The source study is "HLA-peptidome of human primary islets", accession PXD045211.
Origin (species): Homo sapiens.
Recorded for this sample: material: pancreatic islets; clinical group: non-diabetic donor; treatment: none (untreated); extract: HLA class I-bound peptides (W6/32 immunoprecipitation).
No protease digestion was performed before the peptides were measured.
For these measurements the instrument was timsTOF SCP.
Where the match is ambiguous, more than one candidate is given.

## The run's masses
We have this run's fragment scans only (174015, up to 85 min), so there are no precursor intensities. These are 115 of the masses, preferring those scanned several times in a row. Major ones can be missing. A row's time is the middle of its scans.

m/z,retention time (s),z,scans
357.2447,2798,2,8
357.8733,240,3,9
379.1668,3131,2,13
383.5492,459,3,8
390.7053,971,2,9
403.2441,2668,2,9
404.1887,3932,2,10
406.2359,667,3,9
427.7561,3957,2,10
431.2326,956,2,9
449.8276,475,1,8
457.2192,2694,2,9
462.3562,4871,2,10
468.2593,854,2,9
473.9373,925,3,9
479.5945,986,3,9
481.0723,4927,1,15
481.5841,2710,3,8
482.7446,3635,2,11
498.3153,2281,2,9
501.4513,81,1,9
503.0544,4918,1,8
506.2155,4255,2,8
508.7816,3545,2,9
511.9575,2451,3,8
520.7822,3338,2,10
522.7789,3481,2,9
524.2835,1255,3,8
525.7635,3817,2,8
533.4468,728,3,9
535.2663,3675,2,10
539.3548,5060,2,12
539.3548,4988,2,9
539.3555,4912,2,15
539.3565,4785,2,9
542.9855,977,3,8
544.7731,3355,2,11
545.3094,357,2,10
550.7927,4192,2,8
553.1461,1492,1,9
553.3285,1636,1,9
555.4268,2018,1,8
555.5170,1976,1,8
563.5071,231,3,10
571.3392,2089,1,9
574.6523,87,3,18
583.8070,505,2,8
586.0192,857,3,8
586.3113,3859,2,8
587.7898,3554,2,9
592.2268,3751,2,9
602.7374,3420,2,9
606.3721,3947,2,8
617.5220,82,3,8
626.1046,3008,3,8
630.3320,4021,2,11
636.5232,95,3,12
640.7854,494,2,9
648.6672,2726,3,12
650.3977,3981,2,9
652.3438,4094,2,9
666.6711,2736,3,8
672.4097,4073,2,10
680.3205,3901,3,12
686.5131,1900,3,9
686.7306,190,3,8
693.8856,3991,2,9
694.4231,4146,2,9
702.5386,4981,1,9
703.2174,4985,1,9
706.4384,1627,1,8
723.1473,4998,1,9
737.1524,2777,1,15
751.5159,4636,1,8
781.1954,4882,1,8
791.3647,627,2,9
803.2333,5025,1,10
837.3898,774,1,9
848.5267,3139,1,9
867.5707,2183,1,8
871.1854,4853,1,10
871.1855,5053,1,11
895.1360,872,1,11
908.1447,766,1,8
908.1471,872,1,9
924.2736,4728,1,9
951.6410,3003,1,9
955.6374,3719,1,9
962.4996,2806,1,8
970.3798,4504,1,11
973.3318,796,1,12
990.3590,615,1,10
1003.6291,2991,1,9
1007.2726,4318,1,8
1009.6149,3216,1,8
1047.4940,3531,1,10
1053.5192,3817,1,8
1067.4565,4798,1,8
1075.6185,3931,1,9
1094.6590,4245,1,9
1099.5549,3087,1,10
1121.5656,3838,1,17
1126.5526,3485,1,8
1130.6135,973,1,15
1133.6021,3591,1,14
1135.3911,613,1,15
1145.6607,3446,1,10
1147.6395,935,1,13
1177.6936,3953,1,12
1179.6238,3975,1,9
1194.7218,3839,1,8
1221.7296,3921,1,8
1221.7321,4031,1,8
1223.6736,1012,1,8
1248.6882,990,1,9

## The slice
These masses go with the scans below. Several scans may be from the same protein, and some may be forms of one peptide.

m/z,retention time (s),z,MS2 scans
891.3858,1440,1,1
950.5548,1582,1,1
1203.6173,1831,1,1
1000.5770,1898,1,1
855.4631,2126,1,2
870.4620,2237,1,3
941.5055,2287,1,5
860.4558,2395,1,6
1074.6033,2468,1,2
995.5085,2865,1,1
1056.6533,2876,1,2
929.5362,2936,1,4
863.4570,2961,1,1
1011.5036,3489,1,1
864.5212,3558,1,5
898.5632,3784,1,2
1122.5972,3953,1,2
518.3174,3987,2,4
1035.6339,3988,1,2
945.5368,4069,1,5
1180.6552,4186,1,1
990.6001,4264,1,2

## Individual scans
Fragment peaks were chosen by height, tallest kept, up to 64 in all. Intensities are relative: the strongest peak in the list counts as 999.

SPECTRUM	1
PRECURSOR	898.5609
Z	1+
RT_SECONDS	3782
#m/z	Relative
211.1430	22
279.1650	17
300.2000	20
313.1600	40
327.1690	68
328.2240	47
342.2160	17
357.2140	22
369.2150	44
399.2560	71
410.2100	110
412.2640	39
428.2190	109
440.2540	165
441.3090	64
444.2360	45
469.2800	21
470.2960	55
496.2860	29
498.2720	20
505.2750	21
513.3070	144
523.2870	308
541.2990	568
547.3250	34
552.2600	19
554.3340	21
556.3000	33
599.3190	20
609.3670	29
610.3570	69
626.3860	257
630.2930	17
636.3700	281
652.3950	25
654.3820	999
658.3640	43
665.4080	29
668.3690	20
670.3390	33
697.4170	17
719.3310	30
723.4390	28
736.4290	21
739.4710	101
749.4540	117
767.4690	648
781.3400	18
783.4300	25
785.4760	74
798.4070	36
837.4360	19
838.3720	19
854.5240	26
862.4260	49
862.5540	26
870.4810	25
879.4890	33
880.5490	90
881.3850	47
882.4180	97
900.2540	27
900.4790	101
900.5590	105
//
Match: IPSAATLII [0.95]; LENAILLI [0.05]
Labelled peaks under the best match: 211.1430 -> b2, 327.1690 -> internal-PSAA, 328.2240 -> internal-TLI, 357.2140 -> internal-AATL, 369.2150 -> b4, 399.2560 -> internal-ATLI, 428.2190 -> internal-PSAAT, 440.2540 -> b5, 441.3090 -> y4-H2O, 513.3070 -> a6, 523.2870 -> b6-H2O, 541.2990 -> b6, 626.3860 -> a7, 636.3700 -> b7-H2O, 654.3820 -> b7, 739.4710 -> a8, 749.4540 -> b8-H2O, 767.4690 -> b8, 785.4760 -> y8, 880.5490 -> prec-H2O

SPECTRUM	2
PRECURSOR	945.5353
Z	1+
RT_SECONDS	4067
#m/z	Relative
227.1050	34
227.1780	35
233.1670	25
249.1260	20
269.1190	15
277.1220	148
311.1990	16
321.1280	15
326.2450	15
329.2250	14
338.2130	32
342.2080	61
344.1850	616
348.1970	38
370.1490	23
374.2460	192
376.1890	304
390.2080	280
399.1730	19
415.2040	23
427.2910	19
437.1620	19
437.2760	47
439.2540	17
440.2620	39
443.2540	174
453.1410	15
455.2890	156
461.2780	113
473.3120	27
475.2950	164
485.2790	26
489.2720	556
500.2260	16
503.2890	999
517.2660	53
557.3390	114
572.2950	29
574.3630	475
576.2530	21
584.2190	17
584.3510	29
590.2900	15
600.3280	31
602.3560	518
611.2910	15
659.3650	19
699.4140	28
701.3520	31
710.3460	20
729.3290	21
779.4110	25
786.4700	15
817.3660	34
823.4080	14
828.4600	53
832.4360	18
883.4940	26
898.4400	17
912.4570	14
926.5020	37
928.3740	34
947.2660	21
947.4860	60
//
Match: ILFEVPEV [0.99]
Labelled peaks: 227.1050 -> internal-PE, 227.1780 -> b2, 249.1260 -> internal-FE-CO, 277.1220 -> internal-FE, 344.1850 -> y3, 374.2460 -> b3, 376.1890 -> internal-FEV, 390.2080 -> internal-LFE, 443.2540 -> y4, 475.2950 -> a4, 485.2790 -> b4-H2O, 489.2720 -> internal-LFEV, 503.2890 -> b4, 572.2950 -> y5, 574.3630 -> a5, 584.3510 -> b5-H2O, 602.3560 -> b5, 699.4140 -> b6, 701.3520 -> y6-H2O, 828.4600 -> b7, 832.4360 -> y7

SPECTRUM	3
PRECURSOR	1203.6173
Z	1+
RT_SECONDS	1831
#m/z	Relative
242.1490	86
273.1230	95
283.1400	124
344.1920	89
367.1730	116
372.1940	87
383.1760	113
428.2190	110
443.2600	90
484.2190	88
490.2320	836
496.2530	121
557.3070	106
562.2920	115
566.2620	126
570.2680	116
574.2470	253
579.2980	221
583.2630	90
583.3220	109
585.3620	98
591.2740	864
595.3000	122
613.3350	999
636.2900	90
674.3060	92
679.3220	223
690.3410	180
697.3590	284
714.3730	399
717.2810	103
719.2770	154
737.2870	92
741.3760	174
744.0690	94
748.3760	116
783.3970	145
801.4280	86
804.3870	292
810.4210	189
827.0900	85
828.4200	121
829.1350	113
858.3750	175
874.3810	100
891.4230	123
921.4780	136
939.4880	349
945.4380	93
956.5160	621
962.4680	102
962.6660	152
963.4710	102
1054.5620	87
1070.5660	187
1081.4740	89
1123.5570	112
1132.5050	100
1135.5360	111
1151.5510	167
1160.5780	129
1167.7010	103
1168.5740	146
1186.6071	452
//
Match: LQASNVTNKND [0.99]
Labelled peaks: 242.1490 -> b2, 273.1230 -> internal-ASN, 344.1920 -> internal-TNK, 372.1940 -> internal-ASNV, 443.2600 -> internal-VTNK, 490.2320 -> y4, 496.2530 -> b5-H2O, 574.2470 -> y5-NH3, 591.2740 -> y5, 613.3350 -> b6, 690.3410 -> y6, 697.3590 -> b7-NH3, 714.3730 -> b7, 804.3870 -> y7, 810.4210 -> b8-H2O, 828.4200 -> b8, 874.3810 -> y8-NH3, 891.4230 -> y8, 939.4880 -> b9-NH3, 945.4380 -> y9-NH3, 956.5160 -> b9, 962.4680 -> y9, 963.4710 -> y9 M+1, 1070.5660 -> b10, 1186.6071 -> prec-NH3

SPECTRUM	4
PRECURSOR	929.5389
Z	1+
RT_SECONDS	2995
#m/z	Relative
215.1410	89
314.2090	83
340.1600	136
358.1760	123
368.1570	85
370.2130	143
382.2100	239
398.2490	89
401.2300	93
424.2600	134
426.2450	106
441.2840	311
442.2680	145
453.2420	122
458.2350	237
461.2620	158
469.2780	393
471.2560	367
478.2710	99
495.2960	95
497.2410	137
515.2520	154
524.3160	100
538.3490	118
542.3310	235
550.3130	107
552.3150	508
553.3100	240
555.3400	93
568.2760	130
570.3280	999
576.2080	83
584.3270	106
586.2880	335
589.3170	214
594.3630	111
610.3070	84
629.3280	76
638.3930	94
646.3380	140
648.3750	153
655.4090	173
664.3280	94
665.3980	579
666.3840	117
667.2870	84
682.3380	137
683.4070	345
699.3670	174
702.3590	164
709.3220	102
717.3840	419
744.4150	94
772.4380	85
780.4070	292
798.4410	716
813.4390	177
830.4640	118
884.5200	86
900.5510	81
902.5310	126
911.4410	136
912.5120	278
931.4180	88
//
Match: VLAGQTLDI [0.99]
Labelled peaks: 215.1410 -> internal-TL, 358.1760 -> internal-AGQT, 370.2130 -> internal-LAGQ, 441.2840 -> a5, 461.2620 -> y4, 469.2780 -> b5, 542.3310 -> a6, 552.3150 -> b6-H2O, 553.3100 -> b6-NH3, 570.3280 -> b6, 589.3170 -> y5, 629.3280 -> y6-NH3, 646.3380 -> y6, 655.4090 -> a7, 665.3980 -> b7-H2O, 666.3840 -> b7-NH3, 683.4070 -> b7, 699.3670 -> y7-H2O, 717.3840 -> y7, 780.4070 -> b8-H2O, 798.4410 -> b8, 813.4390 -> y8-NH3, 830.4640 -> y8, 912.5120 -> prec-NH3

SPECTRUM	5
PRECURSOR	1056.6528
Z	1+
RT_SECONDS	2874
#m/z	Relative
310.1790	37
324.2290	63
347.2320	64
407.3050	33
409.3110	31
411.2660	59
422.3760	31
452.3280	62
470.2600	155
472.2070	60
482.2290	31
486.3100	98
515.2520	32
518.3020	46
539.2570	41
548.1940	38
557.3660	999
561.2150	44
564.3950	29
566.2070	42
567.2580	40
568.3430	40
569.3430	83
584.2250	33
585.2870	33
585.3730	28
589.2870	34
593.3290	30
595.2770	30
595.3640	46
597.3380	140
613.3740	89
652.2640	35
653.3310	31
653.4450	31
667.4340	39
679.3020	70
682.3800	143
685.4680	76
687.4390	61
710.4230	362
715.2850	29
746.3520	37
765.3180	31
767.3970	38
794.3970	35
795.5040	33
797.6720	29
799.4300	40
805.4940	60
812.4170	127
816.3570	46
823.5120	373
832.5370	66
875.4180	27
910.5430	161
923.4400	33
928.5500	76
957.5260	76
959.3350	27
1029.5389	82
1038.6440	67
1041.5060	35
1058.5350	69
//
Match: [-17.0265]-QIFKPIISK [0.98]
Labelled peaks: 324.2290 -> internal-PII, 347.2320 -> y3, 411.2660 -> internal-PIIS, 452.3280 -> internal-KPII, 486.3100 -> internal-IFKP, 557.3660 -> y5, 569.3430 -> a5, 597.3380 -> b5, 667.4340 -> y6-H2O, 685.4680 -> y6, 710.4230 -> b6, 805.4940 -> b7-H2O, 823.5120 -> b7, 832.5370 -> y7, 910.5430 -> b8, 1038.6440 -> prec-H2O

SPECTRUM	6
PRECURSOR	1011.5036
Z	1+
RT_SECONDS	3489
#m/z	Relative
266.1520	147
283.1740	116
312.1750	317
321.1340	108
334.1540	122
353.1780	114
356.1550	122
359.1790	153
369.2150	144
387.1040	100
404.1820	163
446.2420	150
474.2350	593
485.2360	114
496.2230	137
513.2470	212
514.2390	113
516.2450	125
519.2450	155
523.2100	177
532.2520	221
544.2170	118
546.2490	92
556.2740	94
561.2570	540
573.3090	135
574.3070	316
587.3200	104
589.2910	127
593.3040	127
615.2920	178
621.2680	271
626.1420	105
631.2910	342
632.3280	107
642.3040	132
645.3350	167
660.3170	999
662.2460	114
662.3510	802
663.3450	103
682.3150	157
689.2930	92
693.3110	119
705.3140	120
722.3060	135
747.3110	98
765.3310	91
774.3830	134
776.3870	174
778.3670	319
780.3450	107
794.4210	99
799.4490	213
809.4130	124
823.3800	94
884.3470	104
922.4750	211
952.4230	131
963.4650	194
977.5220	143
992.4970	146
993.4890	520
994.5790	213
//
Match: AMFPNVYVA [0.95]
Labelled peaks: 474.2350 -> internal-PNVY, 544.2170 -> b5-NH3, 561.2570 -> b5, 573.3090 -> internal-PNVYV, 632.3280 -> a6, 642.3040 -> b6-H2O, 645.3350 -> y6-NH3, 660.3170 -> b6, 662.3510 -> y6, 663.3450 -> y6 M+1, 809.4130 -> y7, 823.3800 -> b7, 993.4890 -> prec-H2O

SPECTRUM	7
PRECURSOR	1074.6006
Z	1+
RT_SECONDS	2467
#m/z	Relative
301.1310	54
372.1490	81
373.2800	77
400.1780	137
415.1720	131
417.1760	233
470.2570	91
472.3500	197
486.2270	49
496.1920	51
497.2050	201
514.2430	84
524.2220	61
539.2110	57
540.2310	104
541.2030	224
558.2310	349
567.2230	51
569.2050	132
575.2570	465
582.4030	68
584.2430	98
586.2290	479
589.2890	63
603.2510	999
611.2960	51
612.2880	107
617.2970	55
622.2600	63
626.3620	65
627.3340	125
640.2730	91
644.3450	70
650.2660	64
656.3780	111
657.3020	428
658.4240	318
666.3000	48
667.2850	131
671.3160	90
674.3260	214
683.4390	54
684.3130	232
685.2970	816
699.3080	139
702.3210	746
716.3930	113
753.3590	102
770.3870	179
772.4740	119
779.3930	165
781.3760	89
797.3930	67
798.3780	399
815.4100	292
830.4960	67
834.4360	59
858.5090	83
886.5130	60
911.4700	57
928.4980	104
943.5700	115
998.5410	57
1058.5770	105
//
Match: STNNWVLIK [0.99]
Labelled peaks: 301.1310 -> internal-NW, 373.2800 -> y3, 415.1720 -> internal-NNW, 417.1760 -> b4, 472.3500 -> y4, 514.2430 -> internal-NNWV, 575.2570 -> a5, 586.2290 -> b5-NH3, 603.2510 -> b5, 658.4240 -> y5, 674.3260 -> a6, 684.3130 -> b6-H2O, 685.2970 -> b6-NH3, 702.3210 -> b6, 772.4740 -> y6, 797.3930 -> b7-H2O, 798.3780 -> b7-NH3, 815.4100 -> b7, 886.5130 -> y7, 911.4700 -> b8-NH3, 928.4980 -> b8

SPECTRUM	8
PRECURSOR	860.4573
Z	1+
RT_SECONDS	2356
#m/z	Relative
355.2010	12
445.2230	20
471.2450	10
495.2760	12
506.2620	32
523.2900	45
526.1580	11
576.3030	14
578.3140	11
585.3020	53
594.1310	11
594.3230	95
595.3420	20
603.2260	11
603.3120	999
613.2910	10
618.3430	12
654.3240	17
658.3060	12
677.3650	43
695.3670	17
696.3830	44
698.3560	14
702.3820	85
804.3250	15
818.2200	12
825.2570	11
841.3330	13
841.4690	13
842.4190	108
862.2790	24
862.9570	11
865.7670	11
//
Match: ASVPPAATF [0.99]
Labelled peaks: 355.2010 -> b4, 506.2620 -> y5, 523.2900 -> b6, 585.3020 -> y6-H2O, 594.3230 -> b7, 603.3120 -> y6, 677.3650 -> b8-H2O, 695.3670 -> b8, 702.3820 -> y7

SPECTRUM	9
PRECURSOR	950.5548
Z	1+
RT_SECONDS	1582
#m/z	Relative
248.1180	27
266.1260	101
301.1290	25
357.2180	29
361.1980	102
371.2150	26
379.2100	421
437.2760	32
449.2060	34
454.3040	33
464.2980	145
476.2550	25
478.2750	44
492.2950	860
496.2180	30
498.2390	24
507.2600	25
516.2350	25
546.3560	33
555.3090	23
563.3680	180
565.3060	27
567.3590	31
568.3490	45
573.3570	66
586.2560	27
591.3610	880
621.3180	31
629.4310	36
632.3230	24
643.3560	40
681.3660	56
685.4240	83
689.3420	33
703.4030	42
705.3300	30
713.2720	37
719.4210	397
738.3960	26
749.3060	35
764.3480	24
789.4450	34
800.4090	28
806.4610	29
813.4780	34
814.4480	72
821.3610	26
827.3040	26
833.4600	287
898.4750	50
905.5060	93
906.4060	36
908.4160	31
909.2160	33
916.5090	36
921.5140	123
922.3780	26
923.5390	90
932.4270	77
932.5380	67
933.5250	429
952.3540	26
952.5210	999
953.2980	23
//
Match: HQIIVQNV [0.99]
Labelled peaks: 266.1260 -> b2, 379.2100 -> b3, 454.3040 -> internal-QIIV, 464.2980 -> a4, 492.2950 -> b4, 555.3090 -> y5-NH3, 563.3680 -> a5, 573.3570 -> b5-H2O, 591.3610 -> b5, 685.4240 -> y6, 719.4210 -> b6, 813.4780 -> y7, 833.4600 -> b7, 932.5380 -> prec-H2O, 933.5250 -> prec-NH3

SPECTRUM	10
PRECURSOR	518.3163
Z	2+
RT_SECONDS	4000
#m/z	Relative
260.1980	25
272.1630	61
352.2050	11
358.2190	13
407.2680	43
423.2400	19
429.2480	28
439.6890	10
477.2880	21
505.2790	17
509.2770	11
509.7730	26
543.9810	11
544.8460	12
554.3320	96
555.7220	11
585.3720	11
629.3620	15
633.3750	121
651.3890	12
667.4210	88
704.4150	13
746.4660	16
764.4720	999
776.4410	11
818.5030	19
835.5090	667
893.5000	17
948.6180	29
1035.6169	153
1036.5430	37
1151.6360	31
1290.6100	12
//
Match: SLAPLFFKL [0.99]
Labelled peaks: 260.1980 -> y2, 272.1630 -> b3, 358.2190 -> internal-PLF, 407.2680 -> y3, 423.2400 -> internal-FFK, 429.2480 -> internal-APLF, 505.2790 -> internal-PLFF, 554.3320 -> y4, 629.3620 -> b6, 633.3750 -> internal-PLFFK, 667.4210 -> y5, 764.4720 -> y6, 776.4410 -> b7, 818.5030 -> y7-NH3, 835.5090 -> y7, 948.6180 -> y8, 1035.6169 -> prec

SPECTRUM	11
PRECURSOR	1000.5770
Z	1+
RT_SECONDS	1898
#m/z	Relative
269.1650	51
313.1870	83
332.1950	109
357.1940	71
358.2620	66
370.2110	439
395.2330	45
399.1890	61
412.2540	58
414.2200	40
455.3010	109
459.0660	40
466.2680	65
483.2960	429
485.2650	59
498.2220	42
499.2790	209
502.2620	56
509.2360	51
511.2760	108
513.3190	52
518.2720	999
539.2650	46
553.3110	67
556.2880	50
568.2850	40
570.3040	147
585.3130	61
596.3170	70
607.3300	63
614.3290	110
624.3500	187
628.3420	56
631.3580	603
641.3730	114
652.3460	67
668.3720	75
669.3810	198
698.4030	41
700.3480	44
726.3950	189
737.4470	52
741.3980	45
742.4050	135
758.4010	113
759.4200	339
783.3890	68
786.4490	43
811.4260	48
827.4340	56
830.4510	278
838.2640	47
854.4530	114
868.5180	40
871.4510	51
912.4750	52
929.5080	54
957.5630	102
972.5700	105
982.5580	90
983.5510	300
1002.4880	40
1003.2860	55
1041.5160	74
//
Match: AVAQLWGQK [0.99]
Labelled peaks: 313.1870 -> internal-AQL, 332.1950 -> y3, 357.1940 -> internal-LWG, 370.2110 -> b4, 412.2540 -> internal-VAQL, 455.3010 -> a5, 466.2680 -> b5-NH3, 483.2960 -> b5, 518.2720 -> y4, 614.3290 -> y5-NH3, 631.3580 -> y5, 641.3730 -> a6, 652.3460 -> b6-NH3, 669.3810 -> b6, 698.4030 -> a7, 726.3950 -> b7, 742.4050 -> y6-NH3, 759.4200 -> y6, 830.4510 -> y7, 854.4530 -> b8, 912.4750 -> y8-NH3, 929.5080 -> y8, 982.5580 -> prec-H2O, 983.5510 -> prec-NH3

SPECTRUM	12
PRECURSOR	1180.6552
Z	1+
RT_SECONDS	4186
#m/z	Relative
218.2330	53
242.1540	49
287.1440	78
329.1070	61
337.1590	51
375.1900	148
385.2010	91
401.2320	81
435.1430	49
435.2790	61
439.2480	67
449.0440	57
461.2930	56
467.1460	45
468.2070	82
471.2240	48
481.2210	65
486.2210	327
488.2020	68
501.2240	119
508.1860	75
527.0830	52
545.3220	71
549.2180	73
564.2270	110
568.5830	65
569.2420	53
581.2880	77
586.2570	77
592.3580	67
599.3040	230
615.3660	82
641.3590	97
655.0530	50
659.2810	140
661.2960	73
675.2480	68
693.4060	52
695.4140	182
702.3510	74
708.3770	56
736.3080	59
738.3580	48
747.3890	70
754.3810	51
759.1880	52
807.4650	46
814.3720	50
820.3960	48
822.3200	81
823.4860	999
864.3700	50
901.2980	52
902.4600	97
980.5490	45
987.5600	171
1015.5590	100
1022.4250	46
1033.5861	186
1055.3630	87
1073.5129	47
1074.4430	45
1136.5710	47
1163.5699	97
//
Match: EIDQLFRIF [0.99]
Labelled peaks: 242.1540 -> internal-QL, 435.2790 -> y3, 468.2070 -> b4-H2O, 486.2210 -> b4, 545.3220 -> internal-QLFR, 581.2880 -> b5-H2O, 599.3040 -> b5, 695.4140 -> y5, 823.4860 -> y6, 987.5600 -> a8, 1015.5590 -> b8, 1033.5861 -> y8-H2O

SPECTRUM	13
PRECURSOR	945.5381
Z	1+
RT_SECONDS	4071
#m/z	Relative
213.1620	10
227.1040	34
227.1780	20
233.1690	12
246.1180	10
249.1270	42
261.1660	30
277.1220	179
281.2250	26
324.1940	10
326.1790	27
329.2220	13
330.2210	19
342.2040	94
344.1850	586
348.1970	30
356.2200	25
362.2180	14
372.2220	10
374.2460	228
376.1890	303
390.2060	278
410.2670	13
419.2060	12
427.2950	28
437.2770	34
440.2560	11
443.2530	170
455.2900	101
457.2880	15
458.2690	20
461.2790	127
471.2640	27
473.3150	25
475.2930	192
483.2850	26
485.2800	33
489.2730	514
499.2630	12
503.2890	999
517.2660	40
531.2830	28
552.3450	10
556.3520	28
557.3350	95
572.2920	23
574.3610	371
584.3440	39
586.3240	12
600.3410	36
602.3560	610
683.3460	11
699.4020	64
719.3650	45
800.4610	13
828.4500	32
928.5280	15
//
The same precursor as scan 2 and at about the same time. Shared peaks include that scan's b3, b4, b5, b6, b7, y3, y4 and y5.
Match: ILFEVPEV [0.99]
Labelled peaks: 227.1040 -> internal-PE, 227.1780 -> b2, 233.1690 -> internal-LF-CO, 249.1270 -> internal-FE-CO, 261.1660 -> internal-LF, 277.1220 -> internal-FE, 344.1850 -> y3, 374.2460 -> b3, 376.1890 -> internal-FEV, 390.2060 -> internal-LFE, 443.2530 -> y4, 475.2930 -> a4, 485.2800 -> b4-H2O, 489.2730 -> internal-LFEV, 503.2890 -> b4, 572.2920 -> y5, 574.3610 -> a5, 584.3440 -> b5-H2O, 602.3560 -> b5, 699.4020 -> b6, 719.3650 -> y6, 800.4610 -> a7, 828.4500 -> b7, 928.5280 -> prec-NH3

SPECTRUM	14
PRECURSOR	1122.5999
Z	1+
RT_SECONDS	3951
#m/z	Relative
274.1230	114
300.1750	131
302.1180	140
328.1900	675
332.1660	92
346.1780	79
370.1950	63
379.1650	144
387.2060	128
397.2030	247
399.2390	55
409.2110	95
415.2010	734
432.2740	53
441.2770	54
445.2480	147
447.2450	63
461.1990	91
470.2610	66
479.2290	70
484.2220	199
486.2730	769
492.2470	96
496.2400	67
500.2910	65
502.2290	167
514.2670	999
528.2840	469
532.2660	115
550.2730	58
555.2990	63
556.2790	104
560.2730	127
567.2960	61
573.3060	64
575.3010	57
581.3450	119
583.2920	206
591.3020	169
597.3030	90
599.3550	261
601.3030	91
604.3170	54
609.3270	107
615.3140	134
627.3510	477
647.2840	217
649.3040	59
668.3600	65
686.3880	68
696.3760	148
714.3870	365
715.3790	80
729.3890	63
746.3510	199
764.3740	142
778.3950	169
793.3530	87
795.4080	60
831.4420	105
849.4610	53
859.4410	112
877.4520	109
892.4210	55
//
Match: VLDWISYQV [0.99]
Labelled peaks: 328.1900 -> b3, 379.1650 -> internal-SYQ, 387.2060 -> internal-WIS, 409.2110 -> y3, 415.2010 -> internal-LDW, 486.2730 -> a4, 492.2470 -> internal-ISYQ, 496.2400 -> y4, 502.2290 -> internal-DWIS, 514.2670 -> b4, 528.2840 -> internal-LDWI, 550.2730 -> internal-WISY, 599.3550 -> a5, 609.3270 -> y5, 627.3510 -> b5, 686.3880 -> a6, 696.3760 -> b6-H2O, 714.3870 -> b6, 715.3790 -> b6 M+1, 795.4080 -> y6, 849.4610 -> a7, 859.4410 -> b7-H2O, 877.4520 -> b7, 892.4210 -> y7-H2O

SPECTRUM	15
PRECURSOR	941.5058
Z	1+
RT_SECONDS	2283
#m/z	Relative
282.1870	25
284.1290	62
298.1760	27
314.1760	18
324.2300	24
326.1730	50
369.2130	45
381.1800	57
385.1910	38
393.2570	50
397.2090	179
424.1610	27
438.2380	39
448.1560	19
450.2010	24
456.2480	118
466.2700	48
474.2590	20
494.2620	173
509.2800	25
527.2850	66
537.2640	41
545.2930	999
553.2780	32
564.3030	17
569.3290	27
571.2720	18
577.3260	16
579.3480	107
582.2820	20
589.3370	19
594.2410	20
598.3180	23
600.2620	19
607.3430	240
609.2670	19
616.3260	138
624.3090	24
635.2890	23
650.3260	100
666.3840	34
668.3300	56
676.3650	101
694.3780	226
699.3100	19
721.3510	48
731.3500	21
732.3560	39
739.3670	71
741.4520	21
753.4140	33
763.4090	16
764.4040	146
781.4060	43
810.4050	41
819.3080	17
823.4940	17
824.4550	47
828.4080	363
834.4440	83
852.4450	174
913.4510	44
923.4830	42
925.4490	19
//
Match: IPDAPLSSAA [0.99]
Labelled peaks: 284.1290 -> internal-PDA, 298.1760 -> a3, 326.1730 -> b3, 369.2130 -> a4, 381.1800 -> internal-PDAP, 397.2090 -> b4, 456.2480 -> internal-PLSSA, 466.2700 -> a5, 494.2620 -> b5, 527.2850 -> y6-H2O, 545.2930 -> y6, 579.3480 -> a6, 589.3370 -> b6-H2O, 598.3180 -> y7-H2O, 607.3430 -> b6, 616.3260 -> y7, 666.3840 -> a7, 676.3650 -> b7-H2O, 694.3780 -> b7, 731.3500 -> y8, 753.4140 -> a8, 763.4090 -> b8-H2O, 781.4060 -> b8, 810.4050 -> y9-H2O, 824.4550 -> a9, 828.4080 -> y9, 834.4440 -> b9-H2O, 852.4450 -> b9, 923.4830 -> prec-H2O

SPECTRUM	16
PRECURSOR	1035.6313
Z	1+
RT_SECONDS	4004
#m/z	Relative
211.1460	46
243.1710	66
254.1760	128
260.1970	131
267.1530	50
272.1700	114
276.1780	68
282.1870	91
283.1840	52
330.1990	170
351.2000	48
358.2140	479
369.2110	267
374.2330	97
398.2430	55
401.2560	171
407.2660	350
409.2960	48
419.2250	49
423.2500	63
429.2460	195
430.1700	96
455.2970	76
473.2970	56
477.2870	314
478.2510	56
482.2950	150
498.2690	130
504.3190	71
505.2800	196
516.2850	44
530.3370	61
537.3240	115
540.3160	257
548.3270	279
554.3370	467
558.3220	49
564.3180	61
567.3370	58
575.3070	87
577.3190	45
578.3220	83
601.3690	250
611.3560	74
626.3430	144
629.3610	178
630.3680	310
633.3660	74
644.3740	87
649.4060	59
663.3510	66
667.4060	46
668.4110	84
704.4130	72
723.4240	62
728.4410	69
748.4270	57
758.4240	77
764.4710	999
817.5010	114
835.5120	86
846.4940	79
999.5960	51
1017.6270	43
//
The same neutral mass as scan 10, in a different charge state and at about the same time. The peaks in common include that scan's b3, b6, y2, y3, y4, y5, y6 and y7.
Match: SLAPLFFKL [0.99]
Labelled peaks: 260.1970 -> y2, 272.1700 -> b3, 351.2000 -> b4-H2O, 358.2140 -> internal-PLF, 369.2110 -> b4, 407.2660 -> y3, 429.2460 -> internal-APLF, 482.2950 -> b5, 505.2800 -> internal-PLFF, 537.3240 -> y4-NH3, 554.3370 -> y4, 601.3690 -> a6, 611.3560 -> b6-H2O, 629.3610 -> b6, 667.4060 -> y5, 758.4240 -> b7-H2O, 764.4710 -> y6, 835.5120 -> y7, 1017.6270 -> prec-H2O

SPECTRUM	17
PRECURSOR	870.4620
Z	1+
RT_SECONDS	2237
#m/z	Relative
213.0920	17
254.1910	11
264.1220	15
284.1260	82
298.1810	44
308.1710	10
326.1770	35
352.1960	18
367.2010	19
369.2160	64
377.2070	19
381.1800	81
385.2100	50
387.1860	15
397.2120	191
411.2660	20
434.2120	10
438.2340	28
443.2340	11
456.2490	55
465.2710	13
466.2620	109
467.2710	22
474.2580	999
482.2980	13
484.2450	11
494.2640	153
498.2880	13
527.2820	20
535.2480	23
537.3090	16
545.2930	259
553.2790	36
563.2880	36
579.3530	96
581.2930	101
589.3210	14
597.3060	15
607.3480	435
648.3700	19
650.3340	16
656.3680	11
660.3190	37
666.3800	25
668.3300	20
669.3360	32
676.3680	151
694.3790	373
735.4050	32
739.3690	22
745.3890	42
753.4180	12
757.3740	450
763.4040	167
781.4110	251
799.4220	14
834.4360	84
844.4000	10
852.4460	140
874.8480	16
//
Against scan 15, the neutral mass is about 71.04 Da lighter. Recurring here: that scan's b3, b4, b5, b6, b7 and b8. Moved by the same mass: scan 15's y6 to 474.2580 (y5 here), y7 to 545.2930 (y6 here), y8 to 660.3190 (y7 here), y9 to 757.3740 (y8 here).
Match: IPDAPLSSA [0.99]
Labelled peaks: 213.0920 -> internal-PD, 264.1220 -> y3, 284.1260 -> internal-PDA, 298.1810 -> a3, 326.1770 -> b3, 369.2160 -> a4, 377.2070 -> y4, 381.1800 -> internal-PDAP, 385.2100 -> internal-PLSS, 397.2120 -> b4, 456.2490 -> y5-H2O, 466.2620 -> a5, 467.2710 -> a5 M+1, 474.2580 -> y5, 494.2640 -> b5, 527.2820 -> y6-H2O, 545.2930 -> y6, 579.3530 -> a6, 581.2930 -> internal-PDAPLS, 607.3480 -> b6, 660.3190 -> y7, 666.3800 -> a7, 676.3680 -> b7-H2O, 694.3790 -> b7, 739.3690 -> y8-H2O, 753.4180 -> a8, 757.3740 -> y8, 763.4040 -> b8-H2O, 781.4110 -> b8, 852.4460 -> prec-H2O

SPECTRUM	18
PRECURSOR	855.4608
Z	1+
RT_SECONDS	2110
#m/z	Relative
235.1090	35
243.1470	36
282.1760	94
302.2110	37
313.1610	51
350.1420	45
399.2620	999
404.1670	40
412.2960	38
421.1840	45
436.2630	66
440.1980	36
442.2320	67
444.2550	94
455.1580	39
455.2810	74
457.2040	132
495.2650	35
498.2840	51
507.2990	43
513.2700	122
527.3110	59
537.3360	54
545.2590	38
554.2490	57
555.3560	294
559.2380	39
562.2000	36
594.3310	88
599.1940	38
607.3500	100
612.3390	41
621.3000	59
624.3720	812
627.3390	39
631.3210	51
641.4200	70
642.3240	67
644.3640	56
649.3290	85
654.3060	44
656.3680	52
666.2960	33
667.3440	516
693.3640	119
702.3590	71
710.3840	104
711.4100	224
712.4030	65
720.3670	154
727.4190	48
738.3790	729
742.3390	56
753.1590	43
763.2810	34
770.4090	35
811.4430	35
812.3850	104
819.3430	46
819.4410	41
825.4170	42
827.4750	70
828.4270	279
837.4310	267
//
Match: GSSPQPLAV [0.95]
Labelled peaks: 302.2110 -> y3, 399.2620 -> y4, 436.2630 -> internal-PQPL, 457.2040 -> b5, 507.2990 -> internal-PQPLA, 527.3110 -> y5, 554.2490 -> b6, 607.3500 -> y6-NH3, 624.3720 -> y6, 649.3290 -> b7-H2O, 667.3440 -> b7, 710.3840 -> a8, 711.4100 -> y7, 712.4030 -> y7 M+1, 720.3670 -> b8-H2O, 738.3790 -> b8, 837.4310 -> prec-H2O

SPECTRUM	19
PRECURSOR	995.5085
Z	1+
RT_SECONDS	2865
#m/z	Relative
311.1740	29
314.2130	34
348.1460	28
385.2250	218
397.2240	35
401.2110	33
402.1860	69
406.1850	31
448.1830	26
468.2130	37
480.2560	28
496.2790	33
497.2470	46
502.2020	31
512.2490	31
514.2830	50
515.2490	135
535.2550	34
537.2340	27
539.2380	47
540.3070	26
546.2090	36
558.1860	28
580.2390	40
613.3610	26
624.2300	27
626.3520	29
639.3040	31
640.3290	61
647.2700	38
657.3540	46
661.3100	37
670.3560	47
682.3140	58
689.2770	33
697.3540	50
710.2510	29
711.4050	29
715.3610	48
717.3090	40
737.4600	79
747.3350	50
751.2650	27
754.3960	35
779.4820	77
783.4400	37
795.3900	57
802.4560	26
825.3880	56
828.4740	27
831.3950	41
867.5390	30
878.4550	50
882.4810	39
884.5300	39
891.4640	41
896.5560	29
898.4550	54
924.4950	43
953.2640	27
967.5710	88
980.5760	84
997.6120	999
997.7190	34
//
Match: SLLAENSYV [0.90]
Labelled peaks: 314.2130 -> b3, 496.2790 -> b5-H2O, 514.2830 -> b5, 682.3140 -> y6, 697.3540 -> b7-H2O, 715.3610 -> b7, 795.3900 -> y7, 878.4550 -> b8, 891.4640 -> y8-NH3

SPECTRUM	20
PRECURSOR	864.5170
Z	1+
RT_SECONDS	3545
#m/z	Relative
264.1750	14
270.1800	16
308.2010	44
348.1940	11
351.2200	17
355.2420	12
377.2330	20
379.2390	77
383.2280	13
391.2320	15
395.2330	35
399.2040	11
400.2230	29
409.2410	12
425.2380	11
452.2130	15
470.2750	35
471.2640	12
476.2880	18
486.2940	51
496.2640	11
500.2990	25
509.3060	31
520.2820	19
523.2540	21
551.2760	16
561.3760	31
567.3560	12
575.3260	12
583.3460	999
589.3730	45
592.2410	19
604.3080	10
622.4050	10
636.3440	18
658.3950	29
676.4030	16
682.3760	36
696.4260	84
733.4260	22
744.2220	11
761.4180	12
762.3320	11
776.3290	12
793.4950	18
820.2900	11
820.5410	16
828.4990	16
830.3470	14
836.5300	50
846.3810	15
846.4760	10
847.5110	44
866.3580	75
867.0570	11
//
Match: APLPPLSGL [0.99]
Labelled peaks: 308.2010 -> internal-PLP, 379.2390 -> b4, 395.2330 -> internal-PPLS, 476.2880 -> b5, 486.2940 -> y5, 561.3760 -> a6, 583.3460 -> y6, 589.3730 -> b6, 658.3950 -> b7-H2O, 676.4030 -> b7, 696.4260 -> y7, 733.4260 -> b8

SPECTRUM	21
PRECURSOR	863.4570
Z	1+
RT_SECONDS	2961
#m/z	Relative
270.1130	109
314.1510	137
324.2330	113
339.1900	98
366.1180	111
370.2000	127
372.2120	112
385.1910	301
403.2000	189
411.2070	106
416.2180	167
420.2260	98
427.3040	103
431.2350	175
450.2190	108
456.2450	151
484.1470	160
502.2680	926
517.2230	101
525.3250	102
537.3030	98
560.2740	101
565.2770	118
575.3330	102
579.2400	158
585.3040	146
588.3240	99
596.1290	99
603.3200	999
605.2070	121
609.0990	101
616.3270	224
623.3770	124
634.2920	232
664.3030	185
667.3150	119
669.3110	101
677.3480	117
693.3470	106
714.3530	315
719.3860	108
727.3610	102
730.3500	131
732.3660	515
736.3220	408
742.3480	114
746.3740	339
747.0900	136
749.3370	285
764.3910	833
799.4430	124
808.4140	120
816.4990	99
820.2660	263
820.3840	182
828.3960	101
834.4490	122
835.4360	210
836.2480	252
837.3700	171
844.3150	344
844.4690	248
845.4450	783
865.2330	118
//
Match: VPFSATEL [0.99]
Labelled peaks: 403.2000 -> internal-PFSA, 431.2350 -> b4, 502.2680 -> b5, 575.3330 -> a6, 585.3040 -> b6-H2O, 603.3200 -> b6, 714.3530 -> b7-H2O, 732.3660 -> b7, 746.3740 -> y7-H2O, 764.3910 -> y7, 845.4450 -> prec-H2O

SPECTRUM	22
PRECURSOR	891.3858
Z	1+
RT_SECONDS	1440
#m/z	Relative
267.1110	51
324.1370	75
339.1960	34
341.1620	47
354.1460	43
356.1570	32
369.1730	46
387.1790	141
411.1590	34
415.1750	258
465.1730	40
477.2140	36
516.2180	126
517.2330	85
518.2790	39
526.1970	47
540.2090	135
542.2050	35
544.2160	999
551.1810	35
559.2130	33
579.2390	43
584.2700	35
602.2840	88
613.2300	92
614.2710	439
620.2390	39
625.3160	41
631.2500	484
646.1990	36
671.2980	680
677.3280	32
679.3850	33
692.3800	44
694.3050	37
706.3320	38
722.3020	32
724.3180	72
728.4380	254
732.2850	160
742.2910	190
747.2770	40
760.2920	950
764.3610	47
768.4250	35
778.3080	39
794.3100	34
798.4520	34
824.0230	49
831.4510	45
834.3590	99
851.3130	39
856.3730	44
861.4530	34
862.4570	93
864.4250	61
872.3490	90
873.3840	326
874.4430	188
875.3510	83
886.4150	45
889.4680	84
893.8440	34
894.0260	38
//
Match: GYGHESEL [0.99]
Labelled peaks: 267.1110 -> internal-HE, 354.1460 -> internal-HES, 387.1790 -> a4, 411.1590 -> internal-GHES, 415.1750 -> b4, 477.2140 -> y4, 516.2180 -> a5, 526.1970 -> b5-H2O, 544.2160 -> b5, 613.2300 -> b6-H2O, 614.2710 -> y5, 631.2500 -> b6, 671.2980 -> y6, 732.2850 -> a7, 742.2910 -> b7-H2O, 760.2920 -> b7, 834.3590 -> y7, 873.3840 -> prec-H2O

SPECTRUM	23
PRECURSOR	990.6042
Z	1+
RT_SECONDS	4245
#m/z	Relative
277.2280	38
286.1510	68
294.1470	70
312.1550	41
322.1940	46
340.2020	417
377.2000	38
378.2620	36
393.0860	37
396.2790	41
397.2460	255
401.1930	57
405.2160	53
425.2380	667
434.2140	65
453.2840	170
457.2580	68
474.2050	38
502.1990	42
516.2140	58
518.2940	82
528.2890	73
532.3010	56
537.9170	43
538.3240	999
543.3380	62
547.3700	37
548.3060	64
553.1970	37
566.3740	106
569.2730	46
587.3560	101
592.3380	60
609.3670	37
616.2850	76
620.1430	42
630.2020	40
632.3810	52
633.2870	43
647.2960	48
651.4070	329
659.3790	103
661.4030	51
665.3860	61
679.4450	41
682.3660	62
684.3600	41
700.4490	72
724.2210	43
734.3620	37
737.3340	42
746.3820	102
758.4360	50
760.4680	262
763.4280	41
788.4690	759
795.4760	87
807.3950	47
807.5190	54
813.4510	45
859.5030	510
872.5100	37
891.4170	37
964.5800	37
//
Match: [-17.0265]-QTVLLLHAL [0.99]
Labelled peaks: 312.1550 -> b3, 340.2020 -> y3, 397.2460 -> a4, 425.2380 -> b4, 453.2840 -> y4, 538.3240 -> b5, 566.3740 -> y5, 651.4070 -> b6, 679.4450 -> y6, 760.4680 -> a7, 788.4690 -> b7, 859.5030 -> b8

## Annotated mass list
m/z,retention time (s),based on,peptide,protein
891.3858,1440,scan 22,GYGHESEL,RBM4
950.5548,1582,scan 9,HQIIVQNV,E4F1
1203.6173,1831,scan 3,LQASNVTNKND,RALY
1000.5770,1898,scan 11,AVAQLWGQK,ELF3
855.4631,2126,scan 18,GSSPQPLAV,E4F1
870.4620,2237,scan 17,IPDAPLSSA,FAM3B
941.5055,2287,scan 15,IPDAPLSSAA,FAM3B
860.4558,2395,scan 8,ASVPPAATF,ELF3
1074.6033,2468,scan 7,STNNWVLIK,AP3D1
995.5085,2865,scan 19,SLLAENSYV,AP3D1
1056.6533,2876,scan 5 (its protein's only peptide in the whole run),[-17.0265]-QIFKPIISK,HDAC2 (rests on one peptide)
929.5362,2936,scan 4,VLAGQTLDI,RALY
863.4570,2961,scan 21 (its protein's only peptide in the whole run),VPFSATEL,CYP1A2 (rests on one peptide)
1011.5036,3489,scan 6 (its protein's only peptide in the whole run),AMFPNVYVA,SLC45A4 (rests on one peptide)
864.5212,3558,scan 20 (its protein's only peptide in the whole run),APLPPLSGL,LMAN2L (rests on one peptide)
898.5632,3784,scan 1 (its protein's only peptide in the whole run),IPSAATLII,CLSTN3 (rests on one peptide)
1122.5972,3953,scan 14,VLDWISYQV,ELF3
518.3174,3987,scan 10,SLAPLFFKL,AP3D1
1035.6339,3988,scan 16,SLAPLFFKL,AP3D1
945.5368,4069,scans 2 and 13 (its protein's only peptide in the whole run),ILFEVPEV,CRP (rests on one peptide)
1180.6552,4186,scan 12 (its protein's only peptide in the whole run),EIDQLFRIF,CDK2 (or a close relative) (rests on one peptide)
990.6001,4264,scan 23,[-17.0265]-QTVLLLHAL,BECN1

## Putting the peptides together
- Scans 3 and 4: 2 peptides of RNA-binding protein Raly (RALY, Q9UKM9). These scans cover residues 5-15 and 79-87 of its 306 residues.
- Scans 7, 10, 16 and 19: 3 peptides of AP-3 complex subunit delta-1 (AP3D1, O14617). These scans cover residues 220-228, 232-240 and 923-931 of its 1153 residues.
- Scans 8, 11 and 14: 3 peptides of ETS-related transcription factor Elf-3 (ELF3, P78545). These scans cover residues 27-35, 72-80 and 310-318 of its 371 residues.
- Scans 9 and 18: 2 peptides of Transcription factor E4F1 (E4F1, Q66K89). These scans cover residues 399-407 and 686-693 of its 784 residues.
- Scans 15 and 17: 2 peptides of Protein FAM3B (FAM3B, P58499). These scans cover residues 32-41 of its 235 residues.